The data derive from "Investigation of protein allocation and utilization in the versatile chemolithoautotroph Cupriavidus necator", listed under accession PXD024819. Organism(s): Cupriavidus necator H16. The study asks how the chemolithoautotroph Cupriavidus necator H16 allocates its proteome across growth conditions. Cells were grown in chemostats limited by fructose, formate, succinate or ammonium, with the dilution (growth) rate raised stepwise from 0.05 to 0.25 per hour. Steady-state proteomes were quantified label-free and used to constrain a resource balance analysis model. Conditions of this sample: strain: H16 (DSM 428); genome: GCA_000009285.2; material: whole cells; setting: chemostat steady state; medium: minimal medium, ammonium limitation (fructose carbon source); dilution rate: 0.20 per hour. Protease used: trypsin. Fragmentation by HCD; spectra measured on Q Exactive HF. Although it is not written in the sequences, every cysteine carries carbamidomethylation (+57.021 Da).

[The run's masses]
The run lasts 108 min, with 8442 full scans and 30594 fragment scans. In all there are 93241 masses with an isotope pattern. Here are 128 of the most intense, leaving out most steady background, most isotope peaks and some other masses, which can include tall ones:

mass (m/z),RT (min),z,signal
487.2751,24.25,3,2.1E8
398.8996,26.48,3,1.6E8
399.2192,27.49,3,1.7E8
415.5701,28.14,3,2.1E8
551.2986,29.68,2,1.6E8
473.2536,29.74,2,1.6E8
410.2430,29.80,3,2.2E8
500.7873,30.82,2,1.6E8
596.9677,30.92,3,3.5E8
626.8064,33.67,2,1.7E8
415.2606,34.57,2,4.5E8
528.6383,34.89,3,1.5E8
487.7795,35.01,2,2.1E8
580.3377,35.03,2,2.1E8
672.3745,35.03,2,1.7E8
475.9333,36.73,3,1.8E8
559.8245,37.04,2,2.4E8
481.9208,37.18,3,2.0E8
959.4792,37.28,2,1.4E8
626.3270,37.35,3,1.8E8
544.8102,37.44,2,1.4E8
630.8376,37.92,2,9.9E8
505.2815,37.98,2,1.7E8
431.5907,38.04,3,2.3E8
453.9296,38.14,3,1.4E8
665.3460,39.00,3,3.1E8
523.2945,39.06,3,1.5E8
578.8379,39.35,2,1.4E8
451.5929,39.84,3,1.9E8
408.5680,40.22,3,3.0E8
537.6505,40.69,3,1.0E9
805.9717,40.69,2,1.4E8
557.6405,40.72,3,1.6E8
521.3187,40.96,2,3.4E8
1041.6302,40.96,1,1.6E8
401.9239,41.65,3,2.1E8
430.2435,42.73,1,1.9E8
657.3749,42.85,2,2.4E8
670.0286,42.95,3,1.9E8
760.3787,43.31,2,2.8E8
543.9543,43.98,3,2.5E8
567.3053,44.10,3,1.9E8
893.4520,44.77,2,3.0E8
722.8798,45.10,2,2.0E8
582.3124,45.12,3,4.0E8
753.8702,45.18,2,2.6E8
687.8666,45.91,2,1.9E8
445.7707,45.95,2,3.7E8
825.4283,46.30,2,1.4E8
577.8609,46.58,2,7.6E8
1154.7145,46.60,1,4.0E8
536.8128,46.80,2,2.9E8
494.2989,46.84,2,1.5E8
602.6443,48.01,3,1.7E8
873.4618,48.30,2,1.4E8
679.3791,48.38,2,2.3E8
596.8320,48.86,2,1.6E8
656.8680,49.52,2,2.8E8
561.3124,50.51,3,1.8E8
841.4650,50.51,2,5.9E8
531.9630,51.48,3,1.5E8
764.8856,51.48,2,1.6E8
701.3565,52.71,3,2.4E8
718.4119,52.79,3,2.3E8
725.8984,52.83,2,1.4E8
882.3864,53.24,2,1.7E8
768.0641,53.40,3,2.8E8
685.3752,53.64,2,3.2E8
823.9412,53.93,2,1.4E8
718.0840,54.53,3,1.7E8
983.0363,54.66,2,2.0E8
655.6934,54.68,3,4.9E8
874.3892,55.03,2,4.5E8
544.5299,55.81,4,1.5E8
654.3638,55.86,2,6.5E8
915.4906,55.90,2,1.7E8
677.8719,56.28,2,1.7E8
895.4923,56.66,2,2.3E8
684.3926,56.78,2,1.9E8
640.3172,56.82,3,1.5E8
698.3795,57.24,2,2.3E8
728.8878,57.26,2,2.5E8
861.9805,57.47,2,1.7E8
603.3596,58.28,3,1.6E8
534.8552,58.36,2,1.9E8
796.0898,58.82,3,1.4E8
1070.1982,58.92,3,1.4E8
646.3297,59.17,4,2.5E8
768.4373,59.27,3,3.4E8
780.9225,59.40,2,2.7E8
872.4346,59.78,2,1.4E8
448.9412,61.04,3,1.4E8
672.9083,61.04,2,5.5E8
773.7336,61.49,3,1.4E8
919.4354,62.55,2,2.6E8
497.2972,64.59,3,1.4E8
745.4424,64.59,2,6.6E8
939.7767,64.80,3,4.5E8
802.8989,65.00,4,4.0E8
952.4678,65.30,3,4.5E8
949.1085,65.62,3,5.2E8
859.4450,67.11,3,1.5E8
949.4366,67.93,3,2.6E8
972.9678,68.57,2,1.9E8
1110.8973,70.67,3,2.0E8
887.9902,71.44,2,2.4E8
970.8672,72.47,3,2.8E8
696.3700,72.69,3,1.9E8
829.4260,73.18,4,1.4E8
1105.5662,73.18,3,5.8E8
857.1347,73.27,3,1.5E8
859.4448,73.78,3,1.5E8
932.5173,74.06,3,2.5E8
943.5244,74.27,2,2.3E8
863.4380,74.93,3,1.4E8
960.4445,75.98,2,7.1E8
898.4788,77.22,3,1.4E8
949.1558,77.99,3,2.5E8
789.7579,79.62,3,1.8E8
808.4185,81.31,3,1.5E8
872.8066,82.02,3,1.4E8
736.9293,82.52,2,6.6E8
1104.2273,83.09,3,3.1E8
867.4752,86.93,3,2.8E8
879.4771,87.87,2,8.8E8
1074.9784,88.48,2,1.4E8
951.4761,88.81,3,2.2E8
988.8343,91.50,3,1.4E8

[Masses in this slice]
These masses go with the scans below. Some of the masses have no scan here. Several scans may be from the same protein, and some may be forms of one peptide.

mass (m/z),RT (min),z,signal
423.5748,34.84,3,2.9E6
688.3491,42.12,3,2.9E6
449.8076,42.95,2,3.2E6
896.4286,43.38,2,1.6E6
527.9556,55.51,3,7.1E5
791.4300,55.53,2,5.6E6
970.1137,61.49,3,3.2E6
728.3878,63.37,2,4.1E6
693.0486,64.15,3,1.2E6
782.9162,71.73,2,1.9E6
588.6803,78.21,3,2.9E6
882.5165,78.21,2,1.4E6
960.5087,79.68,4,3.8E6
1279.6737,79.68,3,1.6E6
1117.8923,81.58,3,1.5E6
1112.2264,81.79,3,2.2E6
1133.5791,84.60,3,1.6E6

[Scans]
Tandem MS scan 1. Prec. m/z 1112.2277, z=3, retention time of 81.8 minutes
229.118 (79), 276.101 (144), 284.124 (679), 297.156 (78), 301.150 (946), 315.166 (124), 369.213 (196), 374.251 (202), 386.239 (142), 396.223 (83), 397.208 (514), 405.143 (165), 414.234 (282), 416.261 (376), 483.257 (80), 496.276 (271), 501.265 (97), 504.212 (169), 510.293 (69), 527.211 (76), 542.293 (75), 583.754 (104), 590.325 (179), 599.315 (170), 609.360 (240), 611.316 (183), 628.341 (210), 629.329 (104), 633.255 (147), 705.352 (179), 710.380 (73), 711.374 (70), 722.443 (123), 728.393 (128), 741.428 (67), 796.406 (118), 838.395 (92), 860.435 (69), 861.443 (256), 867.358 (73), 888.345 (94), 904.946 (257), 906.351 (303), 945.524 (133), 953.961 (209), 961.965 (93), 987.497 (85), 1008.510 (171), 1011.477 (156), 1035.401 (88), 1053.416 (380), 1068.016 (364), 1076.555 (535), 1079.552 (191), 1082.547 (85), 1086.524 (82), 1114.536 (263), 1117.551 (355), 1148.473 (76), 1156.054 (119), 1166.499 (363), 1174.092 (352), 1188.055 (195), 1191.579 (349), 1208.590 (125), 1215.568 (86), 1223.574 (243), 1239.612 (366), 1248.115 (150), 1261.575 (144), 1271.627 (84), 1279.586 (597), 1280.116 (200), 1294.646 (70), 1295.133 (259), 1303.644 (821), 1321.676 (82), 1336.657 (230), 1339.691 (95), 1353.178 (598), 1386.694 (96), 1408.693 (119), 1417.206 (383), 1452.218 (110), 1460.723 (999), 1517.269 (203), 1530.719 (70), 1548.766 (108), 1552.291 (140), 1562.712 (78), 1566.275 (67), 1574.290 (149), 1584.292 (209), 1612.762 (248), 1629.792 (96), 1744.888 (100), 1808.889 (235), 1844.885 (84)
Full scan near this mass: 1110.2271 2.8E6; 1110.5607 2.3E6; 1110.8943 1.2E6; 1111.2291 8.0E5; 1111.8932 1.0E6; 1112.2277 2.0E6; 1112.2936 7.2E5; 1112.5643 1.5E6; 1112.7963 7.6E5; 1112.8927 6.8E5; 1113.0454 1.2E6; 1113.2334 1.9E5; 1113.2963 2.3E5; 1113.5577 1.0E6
Leading candidate: SVNLSQVQMLVLDEADRMLDMGFLPDLQR picked at isotope +1
Confidence in the match: 0.99
Alternatives: none close
From: DEAD-box ATP-dependent RNA helicase RhpA (rhlE2, Q0K875)
Fragment matches: 1460.723: y25^2; 301.150: b3; 1303.644: y22^2; 284.124: b3-NH3; 1353.178: y23^2; 1076.555: y9; 397.208: b4-NH3; 1417.206: y24^2; 416.261: y3; 1239.612: y21^2; 1068.016: y18^2; 1117.551: y19^2; 1174.092: y20^2; 1191.579: y10; 414.234: b4; 1295.133: y22-NH3^2; 628.341: y5; 953.961: y16^2; 1517.269: y26^2; 611.316: b6-H2O; 1011.477: y17^2; 1574.290: y27^2; 386.239: a4; 728.393: b7; 315.166: int. NLS; 1408.693: y24-NH3^2; 796.406: y13^2; 1452.218: y25-NH3^2; 629.329: b6; 501.265: b5; 987.497: b9; 396.223: b4-H2O; 483.257: b5-H2O; 229.118: int. LD; 297.156: int. NLS-H2O; 710.380: b7-H2O; 1294.646: y22-H2O^2; 741.428: y6

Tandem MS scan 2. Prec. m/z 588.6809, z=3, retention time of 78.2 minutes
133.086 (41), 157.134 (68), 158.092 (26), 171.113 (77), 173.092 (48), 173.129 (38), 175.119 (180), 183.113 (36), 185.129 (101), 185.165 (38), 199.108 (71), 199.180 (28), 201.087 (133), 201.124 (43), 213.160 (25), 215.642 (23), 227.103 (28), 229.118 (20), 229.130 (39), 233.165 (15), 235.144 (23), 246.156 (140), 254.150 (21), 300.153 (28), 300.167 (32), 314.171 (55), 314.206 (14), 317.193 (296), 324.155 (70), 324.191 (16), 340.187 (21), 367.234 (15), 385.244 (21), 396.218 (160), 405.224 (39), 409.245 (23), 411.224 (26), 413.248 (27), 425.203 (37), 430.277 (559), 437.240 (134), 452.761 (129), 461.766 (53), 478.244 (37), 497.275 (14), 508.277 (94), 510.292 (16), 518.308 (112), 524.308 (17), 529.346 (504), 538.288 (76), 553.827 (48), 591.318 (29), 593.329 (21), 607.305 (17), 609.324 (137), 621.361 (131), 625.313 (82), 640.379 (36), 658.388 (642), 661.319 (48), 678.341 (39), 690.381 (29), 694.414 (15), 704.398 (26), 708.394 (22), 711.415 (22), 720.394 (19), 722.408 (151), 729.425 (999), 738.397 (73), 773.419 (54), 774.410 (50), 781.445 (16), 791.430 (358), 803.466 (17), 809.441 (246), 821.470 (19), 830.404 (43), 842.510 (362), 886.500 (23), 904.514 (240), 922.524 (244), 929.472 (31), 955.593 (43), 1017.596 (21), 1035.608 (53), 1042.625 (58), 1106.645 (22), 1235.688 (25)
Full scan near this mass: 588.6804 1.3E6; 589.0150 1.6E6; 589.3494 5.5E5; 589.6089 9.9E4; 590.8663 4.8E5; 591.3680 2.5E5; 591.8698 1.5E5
Leading candidate: TPPEIAISILAEVIAAR
Confidence in the match: 0.99
Alternatives: none close
From: Xanthine and CO dehydrogenase, maturation factor (coxF, Q0KEI8)
Fragment matches: 729.425: y7; 658.388: y6; 430.277: y4; 529.346: y5; 842.510: y8; 791.430: b8-H2O; 317.193: y3; 809.441: b8; 922.524: b9; 904.514: b9-H2O; 175.119: y1; 722.408: b7; 246.156: y2; 609.324: b6; 437.240: int. PPEI; 201.087: int. AE; 621.361: int. PPEIAI; 185.129: int. IA; 508.277: int. PPEIA; 171.113: a2; 538.288: b5; 199.108: b2; 324.155: int. PPE; 157.134: int. IA-CO; 1042.625: y10; 314.171: int. EIA; 1035.608: b10; 173.092: int. AE-CO; 201.124: int. IS; 955.593: y9; 229.130: y2-NH3; 173.129: int. IS-CO; 185.165: int. VI-CO; 425.203: b4; 183.113: int. IS-H2O; 640.379: y6-H2O; 300.167: y3-NH3; 591.318: b6-H2O; 300.153: int. AEV; 227.103: int. PE; 413.248: y4-NH3; 704.398: b7-H2O; 158.092: y1-NH3; 411.224: int. PEIA; 1235.688: b12; 213.160: int. VI; 215.642: y4^2; 1106.645: b11; 711.415: y7-H2O; 385.244: int. IAIS; 1017.596: b10-H2O; 340.187: int. PEI; 229.118: int. EV; 524.308: int. PEIAI; 781.445: a8; 510.292: a5; 694.414: a7; 314.206: int. ISI

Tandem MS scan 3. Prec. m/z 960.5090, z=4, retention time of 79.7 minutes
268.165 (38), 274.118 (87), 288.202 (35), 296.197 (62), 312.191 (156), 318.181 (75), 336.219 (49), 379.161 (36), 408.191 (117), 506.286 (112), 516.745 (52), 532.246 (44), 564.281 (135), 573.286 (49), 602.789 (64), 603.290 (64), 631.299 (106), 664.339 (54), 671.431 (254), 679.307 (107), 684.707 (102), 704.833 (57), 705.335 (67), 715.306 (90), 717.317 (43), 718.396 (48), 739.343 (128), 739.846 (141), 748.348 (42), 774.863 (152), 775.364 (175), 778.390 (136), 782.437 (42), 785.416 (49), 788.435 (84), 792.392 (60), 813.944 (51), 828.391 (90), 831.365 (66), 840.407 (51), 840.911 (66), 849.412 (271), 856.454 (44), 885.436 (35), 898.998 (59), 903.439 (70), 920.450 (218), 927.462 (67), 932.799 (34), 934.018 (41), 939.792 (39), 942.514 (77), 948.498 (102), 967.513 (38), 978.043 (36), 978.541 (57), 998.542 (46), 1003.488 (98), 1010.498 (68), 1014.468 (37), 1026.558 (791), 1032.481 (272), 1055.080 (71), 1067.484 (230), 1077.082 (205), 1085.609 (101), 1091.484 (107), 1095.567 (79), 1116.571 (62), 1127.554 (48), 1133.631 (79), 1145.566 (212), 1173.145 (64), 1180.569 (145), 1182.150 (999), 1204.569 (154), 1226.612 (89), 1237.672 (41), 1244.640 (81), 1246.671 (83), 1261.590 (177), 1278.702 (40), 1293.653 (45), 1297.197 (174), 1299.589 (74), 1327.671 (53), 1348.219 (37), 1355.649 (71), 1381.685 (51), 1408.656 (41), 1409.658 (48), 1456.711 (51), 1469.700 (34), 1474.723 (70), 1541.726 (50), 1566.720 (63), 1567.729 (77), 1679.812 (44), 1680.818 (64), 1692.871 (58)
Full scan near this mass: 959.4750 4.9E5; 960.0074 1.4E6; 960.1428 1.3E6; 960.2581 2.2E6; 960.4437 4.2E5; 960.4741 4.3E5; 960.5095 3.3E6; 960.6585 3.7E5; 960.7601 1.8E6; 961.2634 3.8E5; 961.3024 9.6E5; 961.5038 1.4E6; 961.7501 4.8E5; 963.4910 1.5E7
Leading candidate: FGLPCGGTIELVTEPLTPASGIAELLDAVEN(+0.98)GRLVAR picked at isotope +2
Confidence in the match: 0.90
Alternatives: none close
From: Xanthine and CO dehydrogenase, maturation factor (coxF, Q0KEI8)
Fragment matches: 1182.150: y23^2; 1026.558: y20^2; 1032.481: b10; 671.431: y6; 1145.566: b11; 1077.082: y21^2; 1297.197: y25^2; 312.191: int. PLT; 684.707: y20^3; 1085.609: y10; 788.435: y23^3; 1246.671: y24^2; 1244.640: b12; 1133.631: y22^2; 942.514: y18^2; 318.181: b3; 903.439: b9; 1474.723: b14; 1173.145: y23-H2O^2; 898.998: y17^2; 1327.671: b13-H2O; 1456.711: b14-H2O; 813.944: y15^2; 336.219: y6^2; 1127.554: b11-H2O; 718.396: y21^3; 1237.672: y24-H2O^2; 268.165: int. GLP; 1014.468: b10-H2O; 885.436: b9-H2O

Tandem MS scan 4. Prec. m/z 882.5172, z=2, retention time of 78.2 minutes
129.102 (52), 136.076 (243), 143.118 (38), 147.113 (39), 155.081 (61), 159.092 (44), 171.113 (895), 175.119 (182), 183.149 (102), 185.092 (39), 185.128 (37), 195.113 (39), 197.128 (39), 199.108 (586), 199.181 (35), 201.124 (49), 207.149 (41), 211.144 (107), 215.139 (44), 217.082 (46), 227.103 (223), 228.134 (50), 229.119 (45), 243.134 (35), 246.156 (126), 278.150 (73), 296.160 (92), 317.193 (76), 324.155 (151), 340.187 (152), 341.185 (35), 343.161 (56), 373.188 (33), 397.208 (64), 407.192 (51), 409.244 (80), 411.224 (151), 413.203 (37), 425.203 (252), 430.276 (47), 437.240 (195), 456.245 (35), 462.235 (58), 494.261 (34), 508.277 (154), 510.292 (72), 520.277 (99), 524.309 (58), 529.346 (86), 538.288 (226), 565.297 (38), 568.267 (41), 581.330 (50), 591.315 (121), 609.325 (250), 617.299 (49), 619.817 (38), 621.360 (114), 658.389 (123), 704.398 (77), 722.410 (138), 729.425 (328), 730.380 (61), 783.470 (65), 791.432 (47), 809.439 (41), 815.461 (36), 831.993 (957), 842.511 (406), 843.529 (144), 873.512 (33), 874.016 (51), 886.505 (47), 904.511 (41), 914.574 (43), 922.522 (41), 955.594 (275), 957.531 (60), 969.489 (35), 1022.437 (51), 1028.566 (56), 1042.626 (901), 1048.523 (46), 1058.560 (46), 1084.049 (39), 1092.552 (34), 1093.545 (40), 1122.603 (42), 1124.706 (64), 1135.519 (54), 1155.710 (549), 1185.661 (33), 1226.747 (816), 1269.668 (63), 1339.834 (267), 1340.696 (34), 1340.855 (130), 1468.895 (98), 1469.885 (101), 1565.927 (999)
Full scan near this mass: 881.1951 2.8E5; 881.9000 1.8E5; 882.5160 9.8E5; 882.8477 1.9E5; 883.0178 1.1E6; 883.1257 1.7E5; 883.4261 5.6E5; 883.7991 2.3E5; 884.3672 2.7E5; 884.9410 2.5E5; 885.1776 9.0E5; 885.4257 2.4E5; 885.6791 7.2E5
The same neutral mass as scan 2, at another charge and at about the same time. Shared peaks include scan 2's y3, y4, y5, y6, y7, y8, y9 and y10.
Leading candidate: TPPEIAISILAEVIAAR
Confidence in the match: 0.99
Alternatives: none close
From: Xanthine and CO dehydrogenase, maturation factor (coxF, Q0KEI8)
Fragment matches: 1565.927: y15; 831.993: y16^2; 1042.626: y10; 171.113: a2; 1226.747: y12; 199.108: b2; 1155.710: y11; 842.511: y8; 729.425: y7; 955.594: y9; 1339.834: y13; 425.203: b4; 609.325: b6; 538.288: b5; 227.103: int. PE; 437.240: int. PPEI; 175.119: y1; 508.277: int. PPEIA; 340.187: int. PEI; 324.155: int. PPE; 411.224: int. PEIA; 722.410: b7; 246.156: y2; 658.389: y6; 591.315: b6-H2O; 621.360: int. PPEIAI; 520.277: b5-H2O; 296.160: b3; 529.346: y5; 704.398: b7-H2O; 317.193: y3; 278.150: b3-H2O; 510.292: a5; 783.470: y15^2; 397.208: a4; 524.309: int. PEIAI; 874.016: p-H2O^2 13C; 407.192: b4-H2O; 581.330: a6; 201.124: int. IS; 430.276: y4; 791.432: b8-H2O; 229.119: int. EV; 215.139: int. EI-CO; 809.439: b8; 922.522: b9; 904.511: b9-H2O; 195.113: int. PP; 185.128: int. IA; 243.134: int. EI; 873.512: p-H2O^2

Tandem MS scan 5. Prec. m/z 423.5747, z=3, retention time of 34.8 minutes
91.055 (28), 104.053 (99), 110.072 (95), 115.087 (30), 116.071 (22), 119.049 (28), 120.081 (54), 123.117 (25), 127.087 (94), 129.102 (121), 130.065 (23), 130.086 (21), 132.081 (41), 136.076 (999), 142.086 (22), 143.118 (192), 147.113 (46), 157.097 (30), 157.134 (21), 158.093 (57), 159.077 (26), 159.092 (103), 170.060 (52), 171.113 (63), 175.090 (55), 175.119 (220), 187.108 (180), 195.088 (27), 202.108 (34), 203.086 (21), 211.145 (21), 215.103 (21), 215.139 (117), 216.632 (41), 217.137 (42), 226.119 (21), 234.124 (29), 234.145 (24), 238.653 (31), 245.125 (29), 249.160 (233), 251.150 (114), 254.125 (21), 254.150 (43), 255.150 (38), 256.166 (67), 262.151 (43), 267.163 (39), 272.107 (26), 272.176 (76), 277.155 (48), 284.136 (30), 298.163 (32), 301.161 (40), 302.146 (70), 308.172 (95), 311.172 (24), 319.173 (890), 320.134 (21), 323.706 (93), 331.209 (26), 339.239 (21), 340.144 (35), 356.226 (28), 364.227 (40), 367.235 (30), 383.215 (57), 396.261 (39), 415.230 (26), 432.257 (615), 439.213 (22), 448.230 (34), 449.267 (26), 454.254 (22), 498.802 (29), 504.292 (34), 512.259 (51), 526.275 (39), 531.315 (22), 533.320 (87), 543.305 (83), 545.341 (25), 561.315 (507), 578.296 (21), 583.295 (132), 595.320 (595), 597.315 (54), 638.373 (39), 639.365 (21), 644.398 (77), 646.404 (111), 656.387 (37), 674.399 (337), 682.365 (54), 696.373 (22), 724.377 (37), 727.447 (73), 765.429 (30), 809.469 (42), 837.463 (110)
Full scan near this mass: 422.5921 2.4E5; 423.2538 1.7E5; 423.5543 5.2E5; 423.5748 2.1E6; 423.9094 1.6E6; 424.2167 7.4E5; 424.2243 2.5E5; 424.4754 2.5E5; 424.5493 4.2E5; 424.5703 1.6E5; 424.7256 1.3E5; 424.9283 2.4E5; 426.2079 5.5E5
Leading candidate: LHGPVGIYIGSR
Confidence in the match: 0.99
Alternatives: none close
From: Xanthine and CO dehydrogenase, maturation factor (coxF, Q0KEI8)
Fragment matches: 136.076: imm Y; 319.173: y3; 432.257: y4; 595.320: y5; 561.315: b6; 674.399: b7; 249.160: int. IY-CO; 175.119: y1; 143.118: int. GI-CO; 129.102: int. VG-CO; 251.150: b2; 646.404: a7; 837.463: b8; 308.172: b3; 110.072: imm H; 533.320: a6; 543.305: b6-H2O; 302.146: y3-NH3; 171.113: int. GI; 158.093: y1-NH3; 383.215: y7^2; 277.155: int. IY; 254.150: int. GPV; 262.151: y2; 809.469: a8; 216.632: y4^2; 301.161: y3-H2O; 656.387: b7-H2O; 504.292: b5; 298.163: y5^2; 157.097: int. VG; 765.429: y7; 367.235: int. PVGI; 245.125: y2-NH3; 195.088: int. HG; 415.230: y4-NH3; 311.172: int. GPVG; 578.296: y5-NH3

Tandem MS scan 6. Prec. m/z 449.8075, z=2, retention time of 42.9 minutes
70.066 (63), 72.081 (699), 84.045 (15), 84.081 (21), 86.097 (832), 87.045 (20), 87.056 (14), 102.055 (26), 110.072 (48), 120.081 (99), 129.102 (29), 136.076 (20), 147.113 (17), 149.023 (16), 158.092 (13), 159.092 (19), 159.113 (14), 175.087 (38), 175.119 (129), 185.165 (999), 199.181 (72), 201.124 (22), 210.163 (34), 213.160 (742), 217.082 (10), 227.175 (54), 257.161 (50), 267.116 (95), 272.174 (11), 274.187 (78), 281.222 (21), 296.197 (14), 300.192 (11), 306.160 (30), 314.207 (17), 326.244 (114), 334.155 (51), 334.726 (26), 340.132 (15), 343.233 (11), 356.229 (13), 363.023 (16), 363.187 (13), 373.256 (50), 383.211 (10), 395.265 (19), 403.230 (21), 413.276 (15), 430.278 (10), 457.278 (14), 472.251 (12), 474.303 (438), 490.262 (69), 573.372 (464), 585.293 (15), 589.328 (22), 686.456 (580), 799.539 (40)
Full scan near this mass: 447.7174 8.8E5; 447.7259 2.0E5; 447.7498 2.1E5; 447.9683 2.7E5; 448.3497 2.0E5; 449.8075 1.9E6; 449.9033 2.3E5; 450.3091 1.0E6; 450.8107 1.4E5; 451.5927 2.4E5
Leading candidate: VLLVTVVR
Confidence in the match: 0.99
Alternatives: none close
From: Xanthine and CO dehydrogenase, maturation factor (coxF, Q0KEI8)
Fragment matches: 185.165: a2; 86.097: imm L/I; 213.160: b2; 72.081: imm V; 686.456: y6; 573.372: y5; 474.303: y4; 175.119: y1; 326.244: b3; 274.187: y2; 199.181: int. LL-CO; 227.175: int. LL; 257.161: y2-NH3; 373.256: y3; 799.539: y7; 334.726: y6-H2O^2; 201.124: int. VT; 314.207: int. LVT; 413.276: int. LVTV; 296.197: int. LVT-H2O; 457.278: y4-NH3; 356.229: y3-NH3; 158.092: y1-NH3; 300.192: int. VTV

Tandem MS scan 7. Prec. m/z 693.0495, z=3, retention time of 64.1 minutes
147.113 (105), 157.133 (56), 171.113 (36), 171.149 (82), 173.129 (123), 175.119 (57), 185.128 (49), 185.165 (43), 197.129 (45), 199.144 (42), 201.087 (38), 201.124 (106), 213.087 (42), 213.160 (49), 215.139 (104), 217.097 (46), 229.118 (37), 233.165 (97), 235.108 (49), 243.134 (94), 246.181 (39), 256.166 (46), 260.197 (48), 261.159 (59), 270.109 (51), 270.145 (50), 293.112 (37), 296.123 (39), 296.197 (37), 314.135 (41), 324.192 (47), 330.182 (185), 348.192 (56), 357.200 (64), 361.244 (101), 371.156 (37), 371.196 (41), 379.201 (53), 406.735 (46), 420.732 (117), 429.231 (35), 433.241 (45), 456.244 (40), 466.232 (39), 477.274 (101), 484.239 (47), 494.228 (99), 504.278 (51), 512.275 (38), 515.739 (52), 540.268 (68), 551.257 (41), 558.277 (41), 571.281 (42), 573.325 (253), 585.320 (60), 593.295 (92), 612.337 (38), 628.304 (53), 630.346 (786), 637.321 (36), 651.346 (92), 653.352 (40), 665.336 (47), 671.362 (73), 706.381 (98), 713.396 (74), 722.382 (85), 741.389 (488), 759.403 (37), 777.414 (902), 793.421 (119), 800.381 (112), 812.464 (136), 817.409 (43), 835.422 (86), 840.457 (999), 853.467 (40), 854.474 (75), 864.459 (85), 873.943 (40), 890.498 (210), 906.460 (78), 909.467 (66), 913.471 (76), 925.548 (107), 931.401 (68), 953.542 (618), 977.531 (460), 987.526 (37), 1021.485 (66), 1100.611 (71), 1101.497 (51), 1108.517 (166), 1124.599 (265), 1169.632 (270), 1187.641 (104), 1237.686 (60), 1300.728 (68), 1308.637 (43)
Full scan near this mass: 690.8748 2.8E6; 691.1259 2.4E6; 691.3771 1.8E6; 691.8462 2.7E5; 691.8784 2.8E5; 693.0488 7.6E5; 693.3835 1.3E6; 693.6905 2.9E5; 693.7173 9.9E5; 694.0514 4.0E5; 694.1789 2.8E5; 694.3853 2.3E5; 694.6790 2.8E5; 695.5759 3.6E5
Leading candidate: VARDEGLVLFSLFGPDTLK
Confidence in the match: 0.99
Alternatives: none close
From: Malonyl-[acyl-carrier protein] O-methyltransferase (bioC, A0AAE5ZAJ7)
Fragment matches: 840.457: b8; 777.414: y7; 630.346: y6; 953.542: b9; 741.389: b7; 977.531: y9; 1169.632: b11-H2O; 1124.599: y10; 573.325: y5; 890.498: y8; 330.182: int. LFS-H2O; 812.464: a8; 173.129: int. SL-CO; 420.732: b8^2; 925.548: a9; 201.124: int. SL; 147.113: y1; 215.139: int. TL; 1187.641: b11; 361.244: y3; 477.274: b9^2; 233.165: int. LF-CO; 713.396: a7; 1100.611: b10; 1300.728: b12; 909.467: b17^2; 585.320: b11-H2O^2; 1237.686: y11; 261.159: int. LF; 348.192: int. LFS; 628.304: b6; 270.109: int. GPD; 213.160: int. LV; 235.108: int. FS; 260.197: y2; 217.097: int. FS-H2O; 197.129: int. TL-H2O; 185.165: int. LV-CO; 571.281: b5; 213.087: int. PD; 314.135: int. PDT; 371.196: b7^2; 296.123: int. PDT-H2O; 612.337: y6-H2O; 371.156: int. GPDT; 759.403: y7-H2O; 171.113: b2
Another precursor seems to contribute: ELVTDIVTVSDAELVDTMK/3 at m/z 693.36, with 243.134: b2; 379.201: y3; 494.228: y4; 558.277: b5; 593.295: y5; 671.362: b6; 706.381: y6; 835.422: y7; 906.460: y8; 1021.485: y9; 1108.517: y10; 1308.637: y12

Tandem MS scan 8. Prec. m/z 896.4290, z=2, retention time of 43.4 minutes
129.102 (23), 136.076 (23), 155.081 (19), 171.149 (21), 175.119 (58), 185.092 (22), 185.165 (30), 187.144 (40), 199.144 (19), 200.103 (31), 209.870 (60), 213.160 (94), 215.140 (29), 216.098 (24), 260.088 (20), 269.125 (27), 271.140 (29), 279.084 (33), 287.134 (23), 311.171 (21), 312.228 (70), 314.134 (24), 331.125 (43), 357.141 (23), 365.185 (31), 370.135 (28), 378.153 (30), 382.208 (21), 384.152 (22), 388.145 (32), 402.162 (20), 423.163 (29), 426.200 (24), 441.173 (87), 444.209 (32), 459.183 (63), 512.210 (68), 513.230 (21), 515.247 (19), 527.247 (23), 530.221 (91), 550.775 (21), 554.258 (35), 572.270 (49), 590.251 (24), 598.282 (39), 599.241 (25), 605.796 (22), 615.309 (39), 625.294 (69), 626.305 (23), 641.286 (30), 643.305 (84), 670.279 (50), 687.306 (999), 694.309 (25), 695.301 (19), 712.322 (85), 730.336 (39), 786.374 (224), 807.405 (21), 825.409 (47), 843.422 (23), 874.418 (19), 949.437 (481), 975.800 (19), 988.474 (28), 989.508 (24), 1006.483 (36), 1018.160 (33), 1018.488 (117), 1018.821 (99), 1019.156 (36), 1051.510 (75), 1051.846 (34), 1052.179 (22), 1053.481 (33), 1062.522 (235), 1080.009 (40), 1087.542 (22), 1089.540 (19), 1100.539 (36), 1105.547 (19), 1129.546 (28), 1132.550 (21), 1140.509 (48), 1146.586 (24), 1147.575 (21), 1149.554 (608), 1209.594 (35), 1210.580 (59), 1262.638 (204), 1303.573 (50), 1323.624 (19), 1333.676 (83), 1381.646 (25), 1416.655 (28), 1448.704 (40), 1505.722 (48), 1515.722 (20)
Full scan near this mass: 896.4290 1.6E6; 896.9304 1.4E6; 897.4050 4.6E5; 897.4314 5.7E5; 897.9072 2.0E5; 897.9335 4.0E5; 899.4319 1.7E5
Leading candidate: AGASGDALSIYVPGNDER
Confidence in the match: 0.99
Alternatives: none close
From: DEAD-box ATP-dependent RNA helicase RhpA (rhlE2, Q0K875)
Fragment matches: 687.306: y6; 1149.554: y10; 949.437: y8; 1062.522: y9; 786.374: y7; 1262.638: y11; 530.221: b7; 441.173: b6-H2O; 712.322: b9-H2O; 643.305: b8; 1333.676: y12; 625.294: b8-H2O; 512.210: b7-H2O; 459.183: b6; 175.119: y1; 670.279: y6-NH3; 1505.722: y14; 825.409: b10-H2O; 331.125: int. ASGD; 1448.704: y13; 615.309: a8; 730.336: b9; 1006.483: b11; 200.103: b3; 988.474: b11-H2O; 269.125: b4-H2O; 216.098: int. GAS; 590.251: y5; 136.076: imm Y; 287.134: b4; 843.422: b10; 384.152: int. PGND; 1087.542: b12-H2O; 260.088: int. SGD; 402.162: y3-NH3; 1105.547: b12; 155.081: int. PG

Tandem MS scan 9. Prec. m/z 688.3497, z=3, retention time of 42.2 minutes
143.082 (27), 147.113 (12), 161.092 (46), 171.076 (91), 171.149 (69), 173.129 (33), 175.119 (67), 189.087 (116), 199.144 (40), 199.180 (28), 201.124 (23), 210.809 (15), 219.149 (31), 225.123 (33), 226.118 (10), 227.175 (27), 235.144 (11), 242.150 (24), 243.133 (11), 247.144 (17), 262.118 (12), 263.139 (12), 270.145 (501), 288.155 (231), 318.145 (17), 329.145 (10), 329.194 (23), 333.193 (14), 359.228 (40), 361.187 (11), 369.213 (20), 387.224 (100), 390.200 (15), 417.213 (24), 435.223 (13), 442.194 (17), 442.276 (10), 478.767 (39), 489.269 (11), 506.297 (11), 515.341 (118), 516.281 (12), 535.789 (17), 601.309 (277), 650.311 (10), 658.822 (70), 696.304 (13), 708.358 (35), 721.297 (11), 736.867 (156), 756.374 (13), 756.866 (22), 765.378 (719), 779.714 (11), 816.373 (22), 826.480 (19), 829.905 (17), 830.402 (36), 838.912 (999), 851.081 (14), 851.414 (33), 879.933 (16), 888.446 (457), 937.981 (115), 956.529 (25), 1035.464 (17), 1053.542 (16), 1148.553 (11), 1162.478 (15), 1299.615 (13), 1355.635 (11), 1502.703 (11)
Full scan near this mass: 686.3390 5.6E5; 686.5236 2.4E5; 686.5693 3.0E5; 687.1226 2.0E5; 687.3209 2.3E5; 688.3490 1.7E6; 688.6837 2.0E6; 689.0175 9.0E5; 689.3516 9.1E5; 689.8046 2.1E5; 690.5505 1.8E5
Leading candidate: STVVFGGVDMNPQTDALRR
Confidence in the match: 0.99
Alternatives: none close
From: DEAD-box ATP-dependent RNA helicase RhpA (rhlE2, Q0K875)
Fragment matches: 838.912: y15^2; 765.378: y14^2; 270.145: b3-H2O; 888.446: y16^2; 601.309: y10^2; 288.155: b3; 736.867: y13^2; 515.341: y4; 189.087: b2; 937.981: y17^2; 387.224: b4; 171.076: b2-H2O; 658.822: y11^2; 171.149: int. VV-CO; 175.119: y1; 161.092: a2; 359.228: a4; 199.144: int. VV; 478.767: y8^2; 830.402: y15-NH3^2; 708.358: y12^2; 173.129: int. TV-CO; 219.149: int. VF-CO; 956.529: y8; 201.124: int. TV; 756.866: y14-NH3^2; 369.213: b4-H2O; 829.905: y15-H2O^2; 247.144: int. VF; 442.194: int. PQTD; 535.789: y9^2; 879.933: y16-NH3^2; 1053.542: y9-NH3; 756.374: y14-H2O^2; 1299.615: y11-NH3; 516.281: b5-H2O; 262.118: int. FGG; 361.187: int. VFGG; 329.145: int. GGVD; 226.118: int. PQ; 650.311: y11-NH3^2

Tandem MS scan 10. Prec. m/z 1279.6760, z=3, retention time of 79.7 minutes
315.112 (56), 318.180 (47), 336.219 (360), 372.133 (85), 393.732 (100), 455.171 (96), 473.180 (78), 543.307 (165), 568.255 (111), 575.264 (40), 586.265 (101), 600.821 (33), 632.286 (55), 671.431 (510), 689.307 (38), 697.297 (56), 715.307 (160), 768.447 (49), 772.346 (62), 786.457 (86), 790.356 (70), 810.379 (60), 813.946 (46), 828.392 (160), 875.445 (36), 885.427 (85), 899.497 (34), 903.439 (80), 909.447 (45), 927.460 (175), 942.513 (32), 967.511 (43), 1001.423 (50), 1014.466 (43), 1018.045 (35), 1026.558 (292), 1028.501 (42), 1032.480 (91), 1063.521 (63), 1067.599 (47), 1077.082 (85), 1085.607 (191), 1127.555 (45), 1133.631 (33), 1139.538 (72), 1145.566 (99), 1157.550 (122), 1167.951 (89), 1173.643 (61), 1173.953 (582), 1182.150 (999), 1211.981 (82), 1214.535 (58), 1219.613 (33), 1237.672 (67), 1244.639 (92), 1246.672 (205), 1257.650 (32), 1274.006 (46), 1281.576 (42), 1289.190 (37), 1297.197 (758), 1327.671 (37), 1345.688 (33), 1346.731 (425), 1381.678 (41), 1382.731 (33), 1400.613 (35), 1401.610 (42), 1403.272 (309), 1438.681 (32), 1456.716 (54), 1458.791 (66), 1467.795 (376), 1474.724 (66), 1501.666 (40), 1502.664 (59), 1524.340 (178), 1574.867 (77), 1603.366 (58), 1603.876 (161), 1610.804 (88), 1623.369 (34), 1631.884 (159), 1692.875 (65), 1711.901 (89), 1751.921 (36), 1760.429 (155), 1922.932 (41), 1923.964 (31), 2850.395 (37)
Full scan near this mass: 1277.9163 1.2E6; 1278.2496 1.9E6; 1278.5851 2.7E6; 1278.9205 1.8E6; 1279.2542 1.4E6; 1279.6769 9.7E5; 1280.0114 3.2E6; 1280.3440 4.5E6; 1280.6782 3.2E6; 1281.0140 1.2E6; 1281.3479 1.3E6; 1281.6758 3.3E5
Leading candidate: FGLPCGGTIELVTEPLTPASGIAELLDAVEN(+0.98)GRLVAR
Confidence in the match: 0.99
Alternatives: none close
From: Xanthine and CO dehydrogenase, maturation factor (coxF, Q0KEI8)
Fragment matches: 1182.150: y23^2; 1297.197: y25^2; 1173.953: y34^3; 671.431: y6; 1346.731: y26^2; 1467.795: y28^2; 336.219: y6^2; 1403.272: y27^2; 1026.558: y20^2; 1246.672: y24^2; 1085.607: y10; 1524.340: y29^2; 543.307: y10^2; 1603.876: y31^2 13C; 1631.884: y32^2; 1760.429: y34^2; 586.265: int. PCGGTI; 393.732: y7^2; 1145.566: b11; 1244.639: b12; 1032.480: b10; 1711.901: y33^2; 786.457: y7; 885.427: b9-H2O; 1077.082: y21^2; 372.133: int. PCGG; 903.439: b9; 473.180: int. PCGGT; 1574.867: y30^2; 790.356: b8; 1237.672: y24-H2O^2; 1474.724: b14; 1458.791: y28-H2O^2; 772.346: b8-H2O; 1173.643: y23-NH3^2; 1603.366: y31^2; 315.112: int. PCG; 632.286: b6; 1456.716: b14-H2O; 318.180: b3; 1067.599: y10-H2O; 1274.006: p-NH3^3; 813.946: y15^2; 1127.555: b11-H2O; 1014.466: b10-H2O; 575.264: b5; 689.307: b7; 1327.671: b13-H2O; 1751.921: y34-NH3^2; 875.445: a9; 1018.045: y20-NH3^2; 1623.369: y32-NH3^2; 1133.631: y22^2; 1345.688: b13; 600.821: y11^2; 942.513: y18^2

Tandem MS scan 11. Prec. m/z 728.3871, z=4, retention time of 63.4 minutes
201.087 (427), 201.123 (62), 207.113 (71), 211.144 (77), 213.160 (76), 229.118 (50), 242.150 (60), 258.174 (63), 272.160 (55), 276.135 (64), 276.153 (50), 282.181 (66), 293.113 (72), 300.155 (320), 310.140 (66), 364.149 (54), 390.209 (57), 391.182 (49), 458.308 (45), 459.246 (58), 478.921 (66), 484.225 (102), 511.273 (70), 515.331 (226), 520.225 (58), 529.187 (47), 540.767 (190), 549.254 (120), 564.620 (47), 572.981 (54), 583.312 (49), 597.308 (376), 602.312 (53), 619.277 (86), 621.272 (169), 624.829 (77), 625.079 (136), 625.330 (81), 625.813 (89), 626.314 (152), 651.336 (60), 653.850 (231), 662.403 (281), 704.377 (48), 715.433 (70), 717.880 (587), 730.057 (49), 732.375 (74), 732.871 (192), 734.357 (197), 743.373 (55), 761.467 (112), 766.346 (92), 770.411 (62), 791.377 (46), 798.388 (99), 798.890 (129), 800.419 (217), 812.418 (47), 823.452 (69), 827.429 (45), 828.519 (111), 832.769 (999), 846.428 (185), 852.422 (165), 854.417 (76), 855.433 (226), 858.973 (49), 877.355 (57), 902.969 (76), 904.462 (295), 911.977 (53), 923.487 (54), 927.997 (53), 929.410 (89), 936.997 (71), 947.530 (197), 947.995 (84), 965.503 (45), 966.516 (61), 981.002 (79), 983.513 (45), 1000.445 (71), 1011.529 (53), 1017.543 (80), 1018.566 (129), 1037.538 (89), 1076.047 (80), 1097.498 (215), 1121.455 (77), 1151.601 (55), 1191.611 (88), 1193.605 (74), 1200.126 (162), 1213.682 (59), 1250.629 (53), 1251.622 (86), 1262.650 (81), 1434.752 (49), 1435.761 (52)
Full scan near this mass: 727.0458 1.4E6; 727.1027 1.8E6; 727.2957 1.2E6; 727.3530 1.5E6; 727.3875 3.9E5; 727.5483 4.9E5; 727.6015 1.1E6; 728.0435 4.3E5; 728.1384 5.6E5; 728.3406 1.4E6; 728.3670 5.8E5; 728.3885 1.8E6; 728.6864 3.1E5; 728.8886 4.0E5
Leading candidate: AEVLPPDIIDCKLELLGECLDALRR picked at isotope +2
Confidence in the match: 0.90
Alternatives: none close
From: ATP-dependent protease (H16_A0380, Q0KEP1)
Fragment matches: 832.769: y21^3; 201.087: b2; 300.155: b3; 800.419: y20^3; 1200.126: y20^2; 1037.538: y17^2; 1191.611: y20-NH3^2; 981.002: y16^2; 310.140: int. PPD; 258.174: y4^2; 651.336: int. PPDIID; 272.160: a3; 1151.601: y19^2; 923.487: y15^2

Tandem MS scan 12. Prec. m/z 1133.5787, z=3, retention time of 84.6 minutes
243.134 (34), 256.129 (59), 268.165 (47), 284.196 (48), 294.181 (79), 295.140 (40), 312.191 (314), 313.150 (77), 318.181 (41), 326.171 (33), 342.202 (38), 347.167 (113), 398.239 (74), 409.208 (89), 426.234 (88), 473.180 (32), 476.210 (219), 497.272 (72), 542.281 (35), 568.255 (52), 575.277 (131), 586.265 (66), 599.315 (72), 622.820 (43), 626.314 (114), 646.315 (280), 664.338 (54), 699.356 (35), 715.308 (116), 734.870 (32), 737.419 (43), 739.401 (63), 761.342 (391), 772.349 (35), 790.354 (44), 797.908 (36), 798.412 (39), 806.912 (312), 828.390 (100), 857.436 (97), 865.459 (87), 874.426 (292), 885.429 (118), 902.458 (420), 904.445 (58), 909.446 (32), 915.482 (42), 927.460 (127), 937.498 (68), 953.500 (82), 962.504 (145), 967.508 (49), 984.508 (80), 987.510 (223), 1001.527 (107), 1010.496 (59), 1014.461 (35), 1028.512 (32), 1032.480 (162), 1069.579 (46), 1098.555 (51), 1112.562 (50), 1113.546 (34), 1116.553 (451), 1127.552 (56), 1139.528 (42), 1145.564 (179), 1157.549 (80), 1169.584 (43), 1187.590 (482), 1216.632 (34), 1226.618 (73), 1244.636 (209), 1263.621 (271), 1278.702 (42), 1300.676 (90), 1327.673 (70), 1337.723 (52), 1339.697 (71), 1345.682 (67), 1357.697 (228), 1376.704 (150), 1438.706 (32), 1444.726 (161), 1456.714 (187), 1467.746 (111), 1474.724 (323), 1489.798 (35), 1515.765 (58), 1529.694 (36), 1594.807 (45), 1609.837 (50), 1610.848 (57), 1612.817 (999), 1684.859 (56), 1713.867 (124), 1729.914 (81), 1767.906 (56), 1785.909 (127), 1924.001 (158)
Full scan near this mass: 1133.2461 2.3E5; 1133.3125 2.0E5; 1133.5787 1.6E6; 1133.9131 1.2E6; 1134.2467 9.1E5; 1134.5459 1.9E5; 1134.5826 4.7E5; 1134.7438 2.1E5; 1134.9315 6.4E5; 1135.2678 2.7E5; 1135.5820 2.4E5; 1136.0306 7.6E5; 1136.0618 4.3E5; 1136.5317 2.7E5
Leading candidate: FGLPCGGTIELVTEPLTPASGIAELLDAVEN(+0.98)GR picked at isotope +1
Confidence in the match: 0.90
Alternatives: none close
From: Xanthine and CO dehydrogenase, maturation factor (coxF, Q0KEI8)
Fragment matches: 1612.817: y16; 1187.590: y11; 1116.553: y10; 761.342: y7; 1474.724: b14; 312.191: int. PLT; 806.912: y16^2; 874.426: y8; 646.315: y6; 1357.697: y13; 987.510: y9; 476.210: y4; 1244.636: b12; 1456.714: b14-H2O; 1145.564: b11; 1032.480: b10; 1444.726: y14; 1924.001: y19; 962.504: y19^2; 575.277: y5; 1785.909: b17; 1713.867: y17; 885.429: b9-H2O; 347.167: y3; 857.436: y17^2; 1300.676: y12; 426.234: int. PASGI; 953.500: y19-H2O^2; 294.181: int. PLT-H2O; 313.150: int. PASG; 1226.618: b12-H2O; 497.272: int. PASGIA; 1327.673: b13-H2O; 1345.682: b13; 586.265: int. PCGGTI; 256.129: int. PAS; 1515.765: y15; 1684.859: b16; 1767.906: b17-H2O; 268.165: int. GLP; 1594.807: y16-H2O; 790.354: b8; 1169.584: y11-H2O; 318.181: b3; 798.412: y16-H2O^2 13C; 342.202: int. ELV; 797.908: y16-H2O^2; 772.349: b8-H2O; 1216.632: a12; 243.134: int. IE; 473.180: int. PCGGT

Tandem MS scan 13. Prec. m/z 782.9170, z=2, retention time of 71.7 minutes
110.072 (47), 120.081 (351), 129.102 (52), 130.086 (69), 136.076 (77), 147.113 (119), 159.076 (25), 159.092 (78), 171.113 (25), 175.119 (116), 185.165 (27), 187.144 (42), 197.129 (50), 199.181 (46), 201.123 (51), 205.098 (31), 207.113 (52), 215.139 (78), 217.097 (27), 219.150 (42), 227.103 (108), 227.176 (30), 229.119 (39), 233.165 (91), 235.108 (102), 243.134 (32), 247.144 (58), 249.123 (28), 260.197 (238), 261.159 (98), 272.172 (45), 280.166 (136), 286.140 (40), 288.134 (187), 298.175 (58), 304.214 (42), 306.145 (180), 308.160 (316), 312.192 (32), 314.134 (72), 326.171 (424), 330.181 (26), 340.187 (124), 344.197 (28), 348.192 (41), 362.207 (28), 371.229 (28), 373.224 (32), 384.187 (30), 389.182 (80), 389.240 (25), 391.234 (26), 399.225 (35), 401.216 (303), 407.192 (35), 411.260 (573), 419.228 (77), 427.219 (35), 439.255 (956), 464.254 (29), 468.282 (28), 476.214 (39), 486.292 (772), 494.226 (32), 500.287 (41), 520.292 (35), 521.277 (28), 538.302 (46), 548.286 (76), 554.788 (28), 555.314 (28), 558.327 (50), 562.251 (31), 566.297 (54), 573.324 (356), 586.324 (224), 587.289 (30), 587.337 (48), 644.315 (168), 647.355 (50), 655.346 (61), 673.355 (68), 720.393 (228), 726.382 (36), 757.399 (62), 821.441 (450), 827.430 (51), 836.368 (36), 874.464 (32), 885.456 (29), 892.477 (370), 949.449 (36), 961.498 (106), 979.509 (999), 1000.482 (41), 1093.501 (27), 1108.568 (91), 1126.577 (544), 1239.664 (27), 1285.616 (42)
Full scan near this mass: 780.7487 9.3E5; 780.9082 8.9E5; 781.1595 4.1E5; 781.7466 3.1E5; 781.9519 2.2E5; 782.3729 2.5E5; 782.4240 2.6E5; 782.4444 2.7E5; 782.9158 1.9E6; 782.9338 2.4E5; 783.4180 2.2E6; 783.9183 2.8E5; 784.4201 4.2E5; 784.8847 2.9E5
Leading candidate: (-17.03)-QTLLFSATFSPEIK
Confidence in the match: 0.99
Alternatives: none close
From: DEAD-box ATP-dependent RNA helicase RhpA (rhlE2, Q0K875)
Fragment matches: 979.509: y9; 439.255: b4; 486.292: y4; 411.260: a4; 1126.577: y10; 821.441: y7; 326.171: b3; 892.477: y8; 573.324: y5; 120.081: imm F; 308.160: b3-H2O; 260.197: y2; 720.393: y6; 586.324: b5; 288.134: int. FSA-H2O; 306.145: int. FSA; 340.187: int. PEI; 147.113: y1; 227.103: int. PE; 961.498: y9-H2O; 235.108: int. FS; 261.159: int. LF; 233.165: int. LF-CO; 1108.568: y10-H2O; 419.228: int. LFSA; 314.134: int. SPE; 130.086: y1-NH3; 673.355: b6; 655.346: b6-H2O; 298.175: a3; 207.113: int. FS-CO; 129.102: y1-H2O; 827.430: b8-H2O; 558.327: a5; 199.181: int. LL-CO; 348.192: int. LFS; 726.382: b7-H2O; 407.192: int. FSAT; 427.219: int. SPEI; 874.464: y8-H2O; 243.134: int. EI; 227.176: int. LL; 468.282: y4-H2O; 555.314: y5-H2O; 554.788: y10-H2O^2; 371.229: y3-H2O; 249.123: int. TF; 1239.664: y11; 217.097: int. FS-H2O; 330.181: int. LFS-H2O; 159.076: int. SA; 389.240: y3
Another precursor seems to contribute: ITEYAEELLGDLDQLGWPER/3 at m/z 783.05, with 175.119: y1; 215.139: b2; 401.216: y3; 587.289: y4; 644.315: y5; 757.399: y6; 836.368: b7; 885.456: y7; 949.449: b8; 1000.482: y8; 1285.616: y11

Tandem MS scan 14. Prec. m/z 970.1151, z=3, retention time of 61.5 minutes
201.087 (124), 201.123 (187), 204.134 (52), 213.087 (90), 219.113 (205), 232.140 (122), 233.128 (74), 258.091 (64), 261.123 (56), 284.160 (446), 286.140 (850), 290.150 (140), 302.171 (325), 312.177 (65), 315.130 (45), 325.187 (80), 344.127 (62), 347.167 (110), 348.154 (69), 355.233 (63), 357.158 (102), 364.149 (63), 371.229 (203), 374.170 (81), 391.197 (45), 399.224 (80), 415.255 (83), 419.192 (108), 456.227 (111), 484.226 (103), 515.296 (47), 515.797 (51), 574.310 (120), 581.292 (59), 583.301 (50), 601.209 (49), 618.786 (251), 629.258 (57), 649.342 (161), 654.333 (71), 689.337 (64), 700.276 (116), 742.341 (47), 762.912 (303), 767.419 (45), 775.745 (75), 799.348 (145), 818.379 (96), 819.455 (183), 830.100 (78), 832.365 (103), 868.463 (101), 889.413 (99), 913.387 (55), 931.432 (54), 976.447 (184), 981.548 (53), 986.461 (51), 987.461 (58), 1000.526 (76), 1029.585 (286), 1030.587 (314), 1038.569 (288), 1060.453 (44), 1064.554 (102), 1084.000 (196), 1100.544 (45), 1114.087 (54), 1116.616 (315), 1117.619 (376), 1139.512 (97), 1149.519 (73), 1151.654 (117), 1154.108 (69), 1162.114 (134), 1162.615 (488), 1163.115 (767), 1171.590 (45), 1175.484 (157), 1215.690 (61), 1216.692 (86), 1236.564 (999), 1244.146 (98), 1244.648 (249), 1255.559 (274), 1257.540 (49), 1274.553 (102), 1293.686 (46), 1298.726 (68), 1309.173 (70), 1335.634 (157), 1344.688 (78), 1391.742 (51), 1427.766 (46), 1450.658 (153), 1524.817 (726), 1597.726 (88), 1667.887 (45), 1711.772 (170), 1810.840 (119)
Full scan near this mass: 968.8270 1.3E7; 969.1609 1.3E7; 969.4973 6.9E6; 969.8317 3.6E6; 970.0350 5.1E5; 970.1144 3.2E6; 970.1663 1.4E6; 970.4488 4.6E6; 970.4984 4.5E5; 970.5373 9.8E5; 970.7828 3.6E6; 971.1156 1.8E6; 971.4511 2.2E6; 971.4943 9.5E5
Leading candidate: GLDIPDMPCVVNFDVPYSAEDYVHR
Confidence in the match: 0.99
Alternatives: none close
From: DEAD-box ATP-dependent RNA helicase RhpA (rhlE2, Q0K875)
Fragment matches: 1236.564: y10; 286.140: b3; 1255.559: y21^2; 618.786: y10^2; 371.229: a4; 1084.000: y18^2; 976.447: y8; 1711.772: y14; 1335.634: y11; 1450.658: y12; 574.310: y4; 1810.840: y15; 700.276: int. PDMPCV; 456.227: int. PCVV; 419.192: int. PYSA; 357.158: int. PCV; 889.413: y7; 1139.512: y9; 818.379: y6; 1597.726: y13; 399.224: b4; 1149.519: y19^2; 348.154: int. PYS; 312.177: y2; 689.337: y5; 344.127: int. PDM; 601.209: int. PDMPC; 742.341: b7

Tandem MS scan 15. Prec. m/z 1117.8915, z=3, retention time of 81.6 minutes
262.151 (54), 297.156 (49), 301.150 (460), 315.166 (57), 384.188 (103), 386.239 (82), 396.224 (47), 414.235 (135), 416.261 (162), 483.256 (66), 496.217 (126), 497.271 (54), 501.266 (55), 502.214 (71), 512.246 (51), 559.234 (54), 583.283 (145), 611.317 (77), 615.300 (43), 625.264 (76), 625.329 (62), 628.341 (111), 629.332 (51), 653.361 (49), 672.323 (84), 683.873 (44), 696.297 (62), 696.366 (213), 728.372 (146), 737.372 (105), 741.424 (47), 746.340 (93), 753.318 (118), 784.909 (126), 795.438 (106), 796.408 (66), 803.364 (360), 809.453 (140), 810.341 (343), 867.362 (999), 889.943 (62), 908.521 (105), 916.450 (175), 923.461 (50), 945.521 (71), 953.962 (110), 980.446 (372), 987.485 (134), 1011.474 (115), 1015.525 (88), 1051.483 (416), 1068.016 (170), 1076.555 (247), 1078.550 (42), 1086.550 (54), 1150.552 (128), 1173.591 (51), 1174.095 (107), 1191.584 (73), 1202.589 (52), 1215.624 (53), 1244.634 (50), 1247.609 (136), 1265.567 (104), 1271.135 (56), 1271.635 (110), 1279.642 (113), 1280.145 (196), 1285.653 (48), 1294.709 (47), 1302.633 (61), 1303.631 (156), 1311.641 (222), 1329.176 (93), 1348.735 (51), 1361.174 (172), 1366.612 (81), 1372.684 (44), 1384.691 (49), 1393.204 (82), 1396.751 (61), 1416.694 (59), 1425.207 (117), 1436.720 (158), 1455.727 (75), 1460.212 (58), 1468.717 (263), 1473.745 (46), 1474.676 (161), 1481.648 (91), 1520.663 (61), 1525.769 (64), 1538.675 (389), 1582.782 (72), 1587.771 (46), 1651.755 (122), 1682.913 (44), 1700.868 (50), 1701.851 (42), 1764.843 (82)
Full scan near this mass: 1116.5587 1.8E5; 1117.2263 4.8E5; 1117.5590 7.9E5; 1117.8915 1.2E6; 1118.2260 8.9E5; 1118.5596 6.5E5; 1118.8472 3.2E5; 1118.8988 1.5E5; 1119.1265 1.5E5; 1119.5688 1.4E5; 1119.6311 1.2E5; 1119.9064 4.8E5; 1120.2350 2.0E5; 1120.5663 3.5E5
Leading candidate: SVNLSQVQM(+15.99)LVLDEADRMLDMGFLPDLQR picked at isotope +2
Confidence in the match: 0.99
Alternatives: none close
From: DEAD-box ATP-dependent RNA helicase RhpA (rhlE2, Q0K875)
Fragment matches: 301.150: b3; 1468.717: y25^2; 1076.555: y9; 1311.641: y22^2; 1280.145: y22-CH4SO^2 13C; 1361.174: y23^2; 1068.016: y18^2; 416.261: y3; 1436.720: y25-CH4SO^2; 1247.609: y21^2; 414.235: b4; 1425.207: y24^2; 1011.474: y17^2; 1279.642: y22-CH4SO^2; 628.341: y5; 953.962: y16^2; 1174.095: y20^2; 1329.176: y23-CH4SO^2; 386.239: a4; 1393.204: y24-CH4SO^2; 611.317: b6-H2O; 1191.584: y10; 945.521: y8; 796.408: y13^2; 483.256: b5-H2O; 1302.633: y22-H2O^2; 1416.694: y24-NH3^2; 1460.212: y25-NH3^2; 315.166: int. NLS; 501.266: b5; 297.156: int. NLS-H2O; 396.224: b4-H2O; 741.424: y6

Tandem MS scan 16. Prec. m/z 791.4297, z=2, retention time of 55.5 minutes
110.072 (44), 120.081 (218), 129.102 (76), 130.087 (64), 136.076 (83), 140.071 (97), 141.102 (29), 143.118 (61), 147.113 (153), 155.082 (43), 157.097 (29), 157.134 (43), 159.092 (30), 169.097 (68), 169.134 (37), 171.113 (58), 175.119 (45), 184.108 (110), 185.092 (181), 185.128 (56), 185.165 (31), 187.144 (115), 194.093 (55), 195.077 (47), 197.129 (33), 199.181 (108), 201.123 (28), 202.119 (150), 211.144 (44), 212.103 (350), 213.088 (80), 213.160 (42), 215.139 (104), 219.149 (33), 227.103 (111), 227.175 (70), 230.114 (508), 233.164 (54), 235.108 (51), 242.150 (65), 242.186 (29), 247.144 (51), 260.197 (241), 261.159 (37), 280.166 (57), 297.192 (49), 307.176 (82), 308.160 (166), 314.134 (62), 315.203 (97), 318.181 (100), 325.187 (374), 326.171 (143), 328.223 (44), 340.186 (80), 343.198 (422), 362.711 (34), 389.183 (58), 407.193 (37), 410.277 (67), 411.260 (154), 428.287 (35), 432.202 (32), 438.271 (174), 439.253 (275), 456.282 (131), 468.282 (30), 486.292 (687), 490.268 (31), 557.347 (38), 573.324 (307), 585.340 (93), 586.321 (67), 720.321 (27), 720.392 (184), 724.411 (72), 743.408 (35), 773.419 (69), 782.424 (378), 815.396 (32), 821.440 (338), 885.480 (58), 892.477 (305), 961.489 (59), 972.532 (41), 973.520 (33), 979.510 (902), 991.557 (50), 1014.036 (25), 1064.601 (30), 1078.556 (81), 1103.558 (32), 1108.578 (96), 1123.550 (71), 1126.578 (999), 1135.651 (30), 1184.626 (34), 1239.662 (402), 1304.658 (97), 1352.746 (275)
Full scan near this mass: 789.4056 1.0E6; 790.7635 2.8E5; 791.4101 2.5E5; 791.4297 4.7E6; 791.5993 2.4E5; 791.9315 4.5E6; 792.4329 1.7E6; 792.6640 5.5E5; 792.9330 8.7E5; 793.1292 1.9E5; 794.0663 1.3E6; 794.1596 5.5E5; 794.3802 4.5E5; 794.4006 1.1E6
Against scan 13, the neutral mass is about 17.03 Da heavier. Shared peaks include scan 13's y4, y5, y6, y7, y8, y9, y10 and y11. Shifted by that mass: that scan's b3 to 343.198, b4 to 456.282.
Leading candidate: QTLLFSATFSPEIK
Confidence in the match: 0.99
Alternatives: none close
From: DEAD-box ATP-dependent RNA helicase RhpA (rhlE2, Q0K875)
Fragment matches: 1126.578: y10; 979.510: y9; 486.292: y4; 230.114: b2; 343.198: b3; 1239.662: y11; 782.424: p-H2O^2; 325.187: b3-H2O; 212.103: b2-H2O; 821.440: y7; 573.324: y5; 892.477: y8; 439.253: b4-NH3; 1352.746: y12; 260.197: y2; 120.081: imm F; 720.392: y6; 185.092: int. SP; 438.271: b4-H2O; 147.113: y1; 202.119: a2; 326.171: b3-NH3; 456.282: b4; 187.144: int. TL-CO; 227.103: int. PE; 199.181: int. LL-CO; 215.139: int. TL; 315.203: a3; 1304.658: b12-H2O; 1108.578: y10-H2O; 585.340: b5-H2O; 1078.556: b10-H2O; 213.088: b2-NH3; 340.186: int. PEI; 129.102: y1-H2O; 227.175: int. LL; 586.321: b5-NH3; 130.087: y1-NH3; 314.134: int. SPE; 233.164: int. LF-CO; 235.108: int. FS; 328.223: int. TLL; 407.193: int. FSAT; 261.159: int. LF; 428.287: a4; 743.408: b7-H2O; 197.129: int. TL-H2O; 468.282: y4-H2O; 157.097: int. SP-CO; 242.186: y2-H2O

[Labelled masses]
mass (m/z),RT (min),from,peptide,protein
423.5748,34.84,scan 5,LHGPVGIYIGSR,coxF
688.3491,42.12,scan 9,STVVFGGVDMNPQTDALRR,rhlE2
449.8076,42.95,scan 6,VLLVTVVR,coxF
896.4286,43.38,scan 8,AGASGDALSIYVPGNDER,rhlE2
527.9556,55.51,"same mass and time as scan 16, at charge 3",QTLLFSATFSPEIK,rhlE2
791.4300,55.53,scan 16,QTLLFSATFSPEIK,rhlE2
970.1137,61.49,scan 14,GLDIPDMPCVVNFDVPYSAEDYVHR,rhlE2
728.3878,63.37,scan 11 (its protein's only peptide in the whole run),AEVLPPDIIDCKLELLGECLDALRR picked at isotope +2,ATP-dependent protease (Q0KEP1) (rests on one peptide)
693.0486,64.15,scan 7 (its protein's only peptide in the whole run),VARDEGLVLFSLFGPDTLK,bioC (rests on one peptide)
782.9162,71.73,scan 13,(-17.03)-QTLLFSATFSPEIK,rhlE2
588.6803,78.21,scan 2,TPPEIAISILAEVIAAR,coxF
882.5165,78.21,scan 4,TPPEIAISILAEVIAAR,coxF
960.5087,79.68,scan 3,FGLPCGGTIELVTEPLTPASGIAELLDAVEN(+0.98)GRLVAR picked at isotope +2,coxF
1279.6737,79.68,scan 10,FGLPCGGTIELVTEPLTPASGIAELLDAVEN(+0.98)GRLVAR,coxF
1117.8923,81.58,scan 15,SVNLSQVQM(+15.99)LVLDEADRMLDMGFLPDLQR picked at isotope +2,rhlE2
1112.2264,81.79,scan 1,SVNLSQVQMLVLDEADRMLDMGFLPDLQR picked at isotope +1,rhlE2
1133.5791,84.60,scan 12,FGLPCGGTIELVTEPLTPASGIAELLDAVEN(+0.98)GR picked at isotope +1,coxF

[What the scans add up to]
- Scans 1, 8, 9, 13, 14, 15 and 16: 5 peptides of DEAD-box ATP-dependent RNA helicase RhpA (rhlE2, Q0K875). These scans cover residues 145-163, 183-211, 221-234, 351-375 and 382-399 of its 520 residues.
- Scans 2, 3, 4, 5, 6, 10 and 12: 5 peptides of Xanthine and CO dehydrogenase, maturation factor (coxF, Q0KEI8). These scans cover residues 22-29, 92-128 and 282-310 of its 345 residues.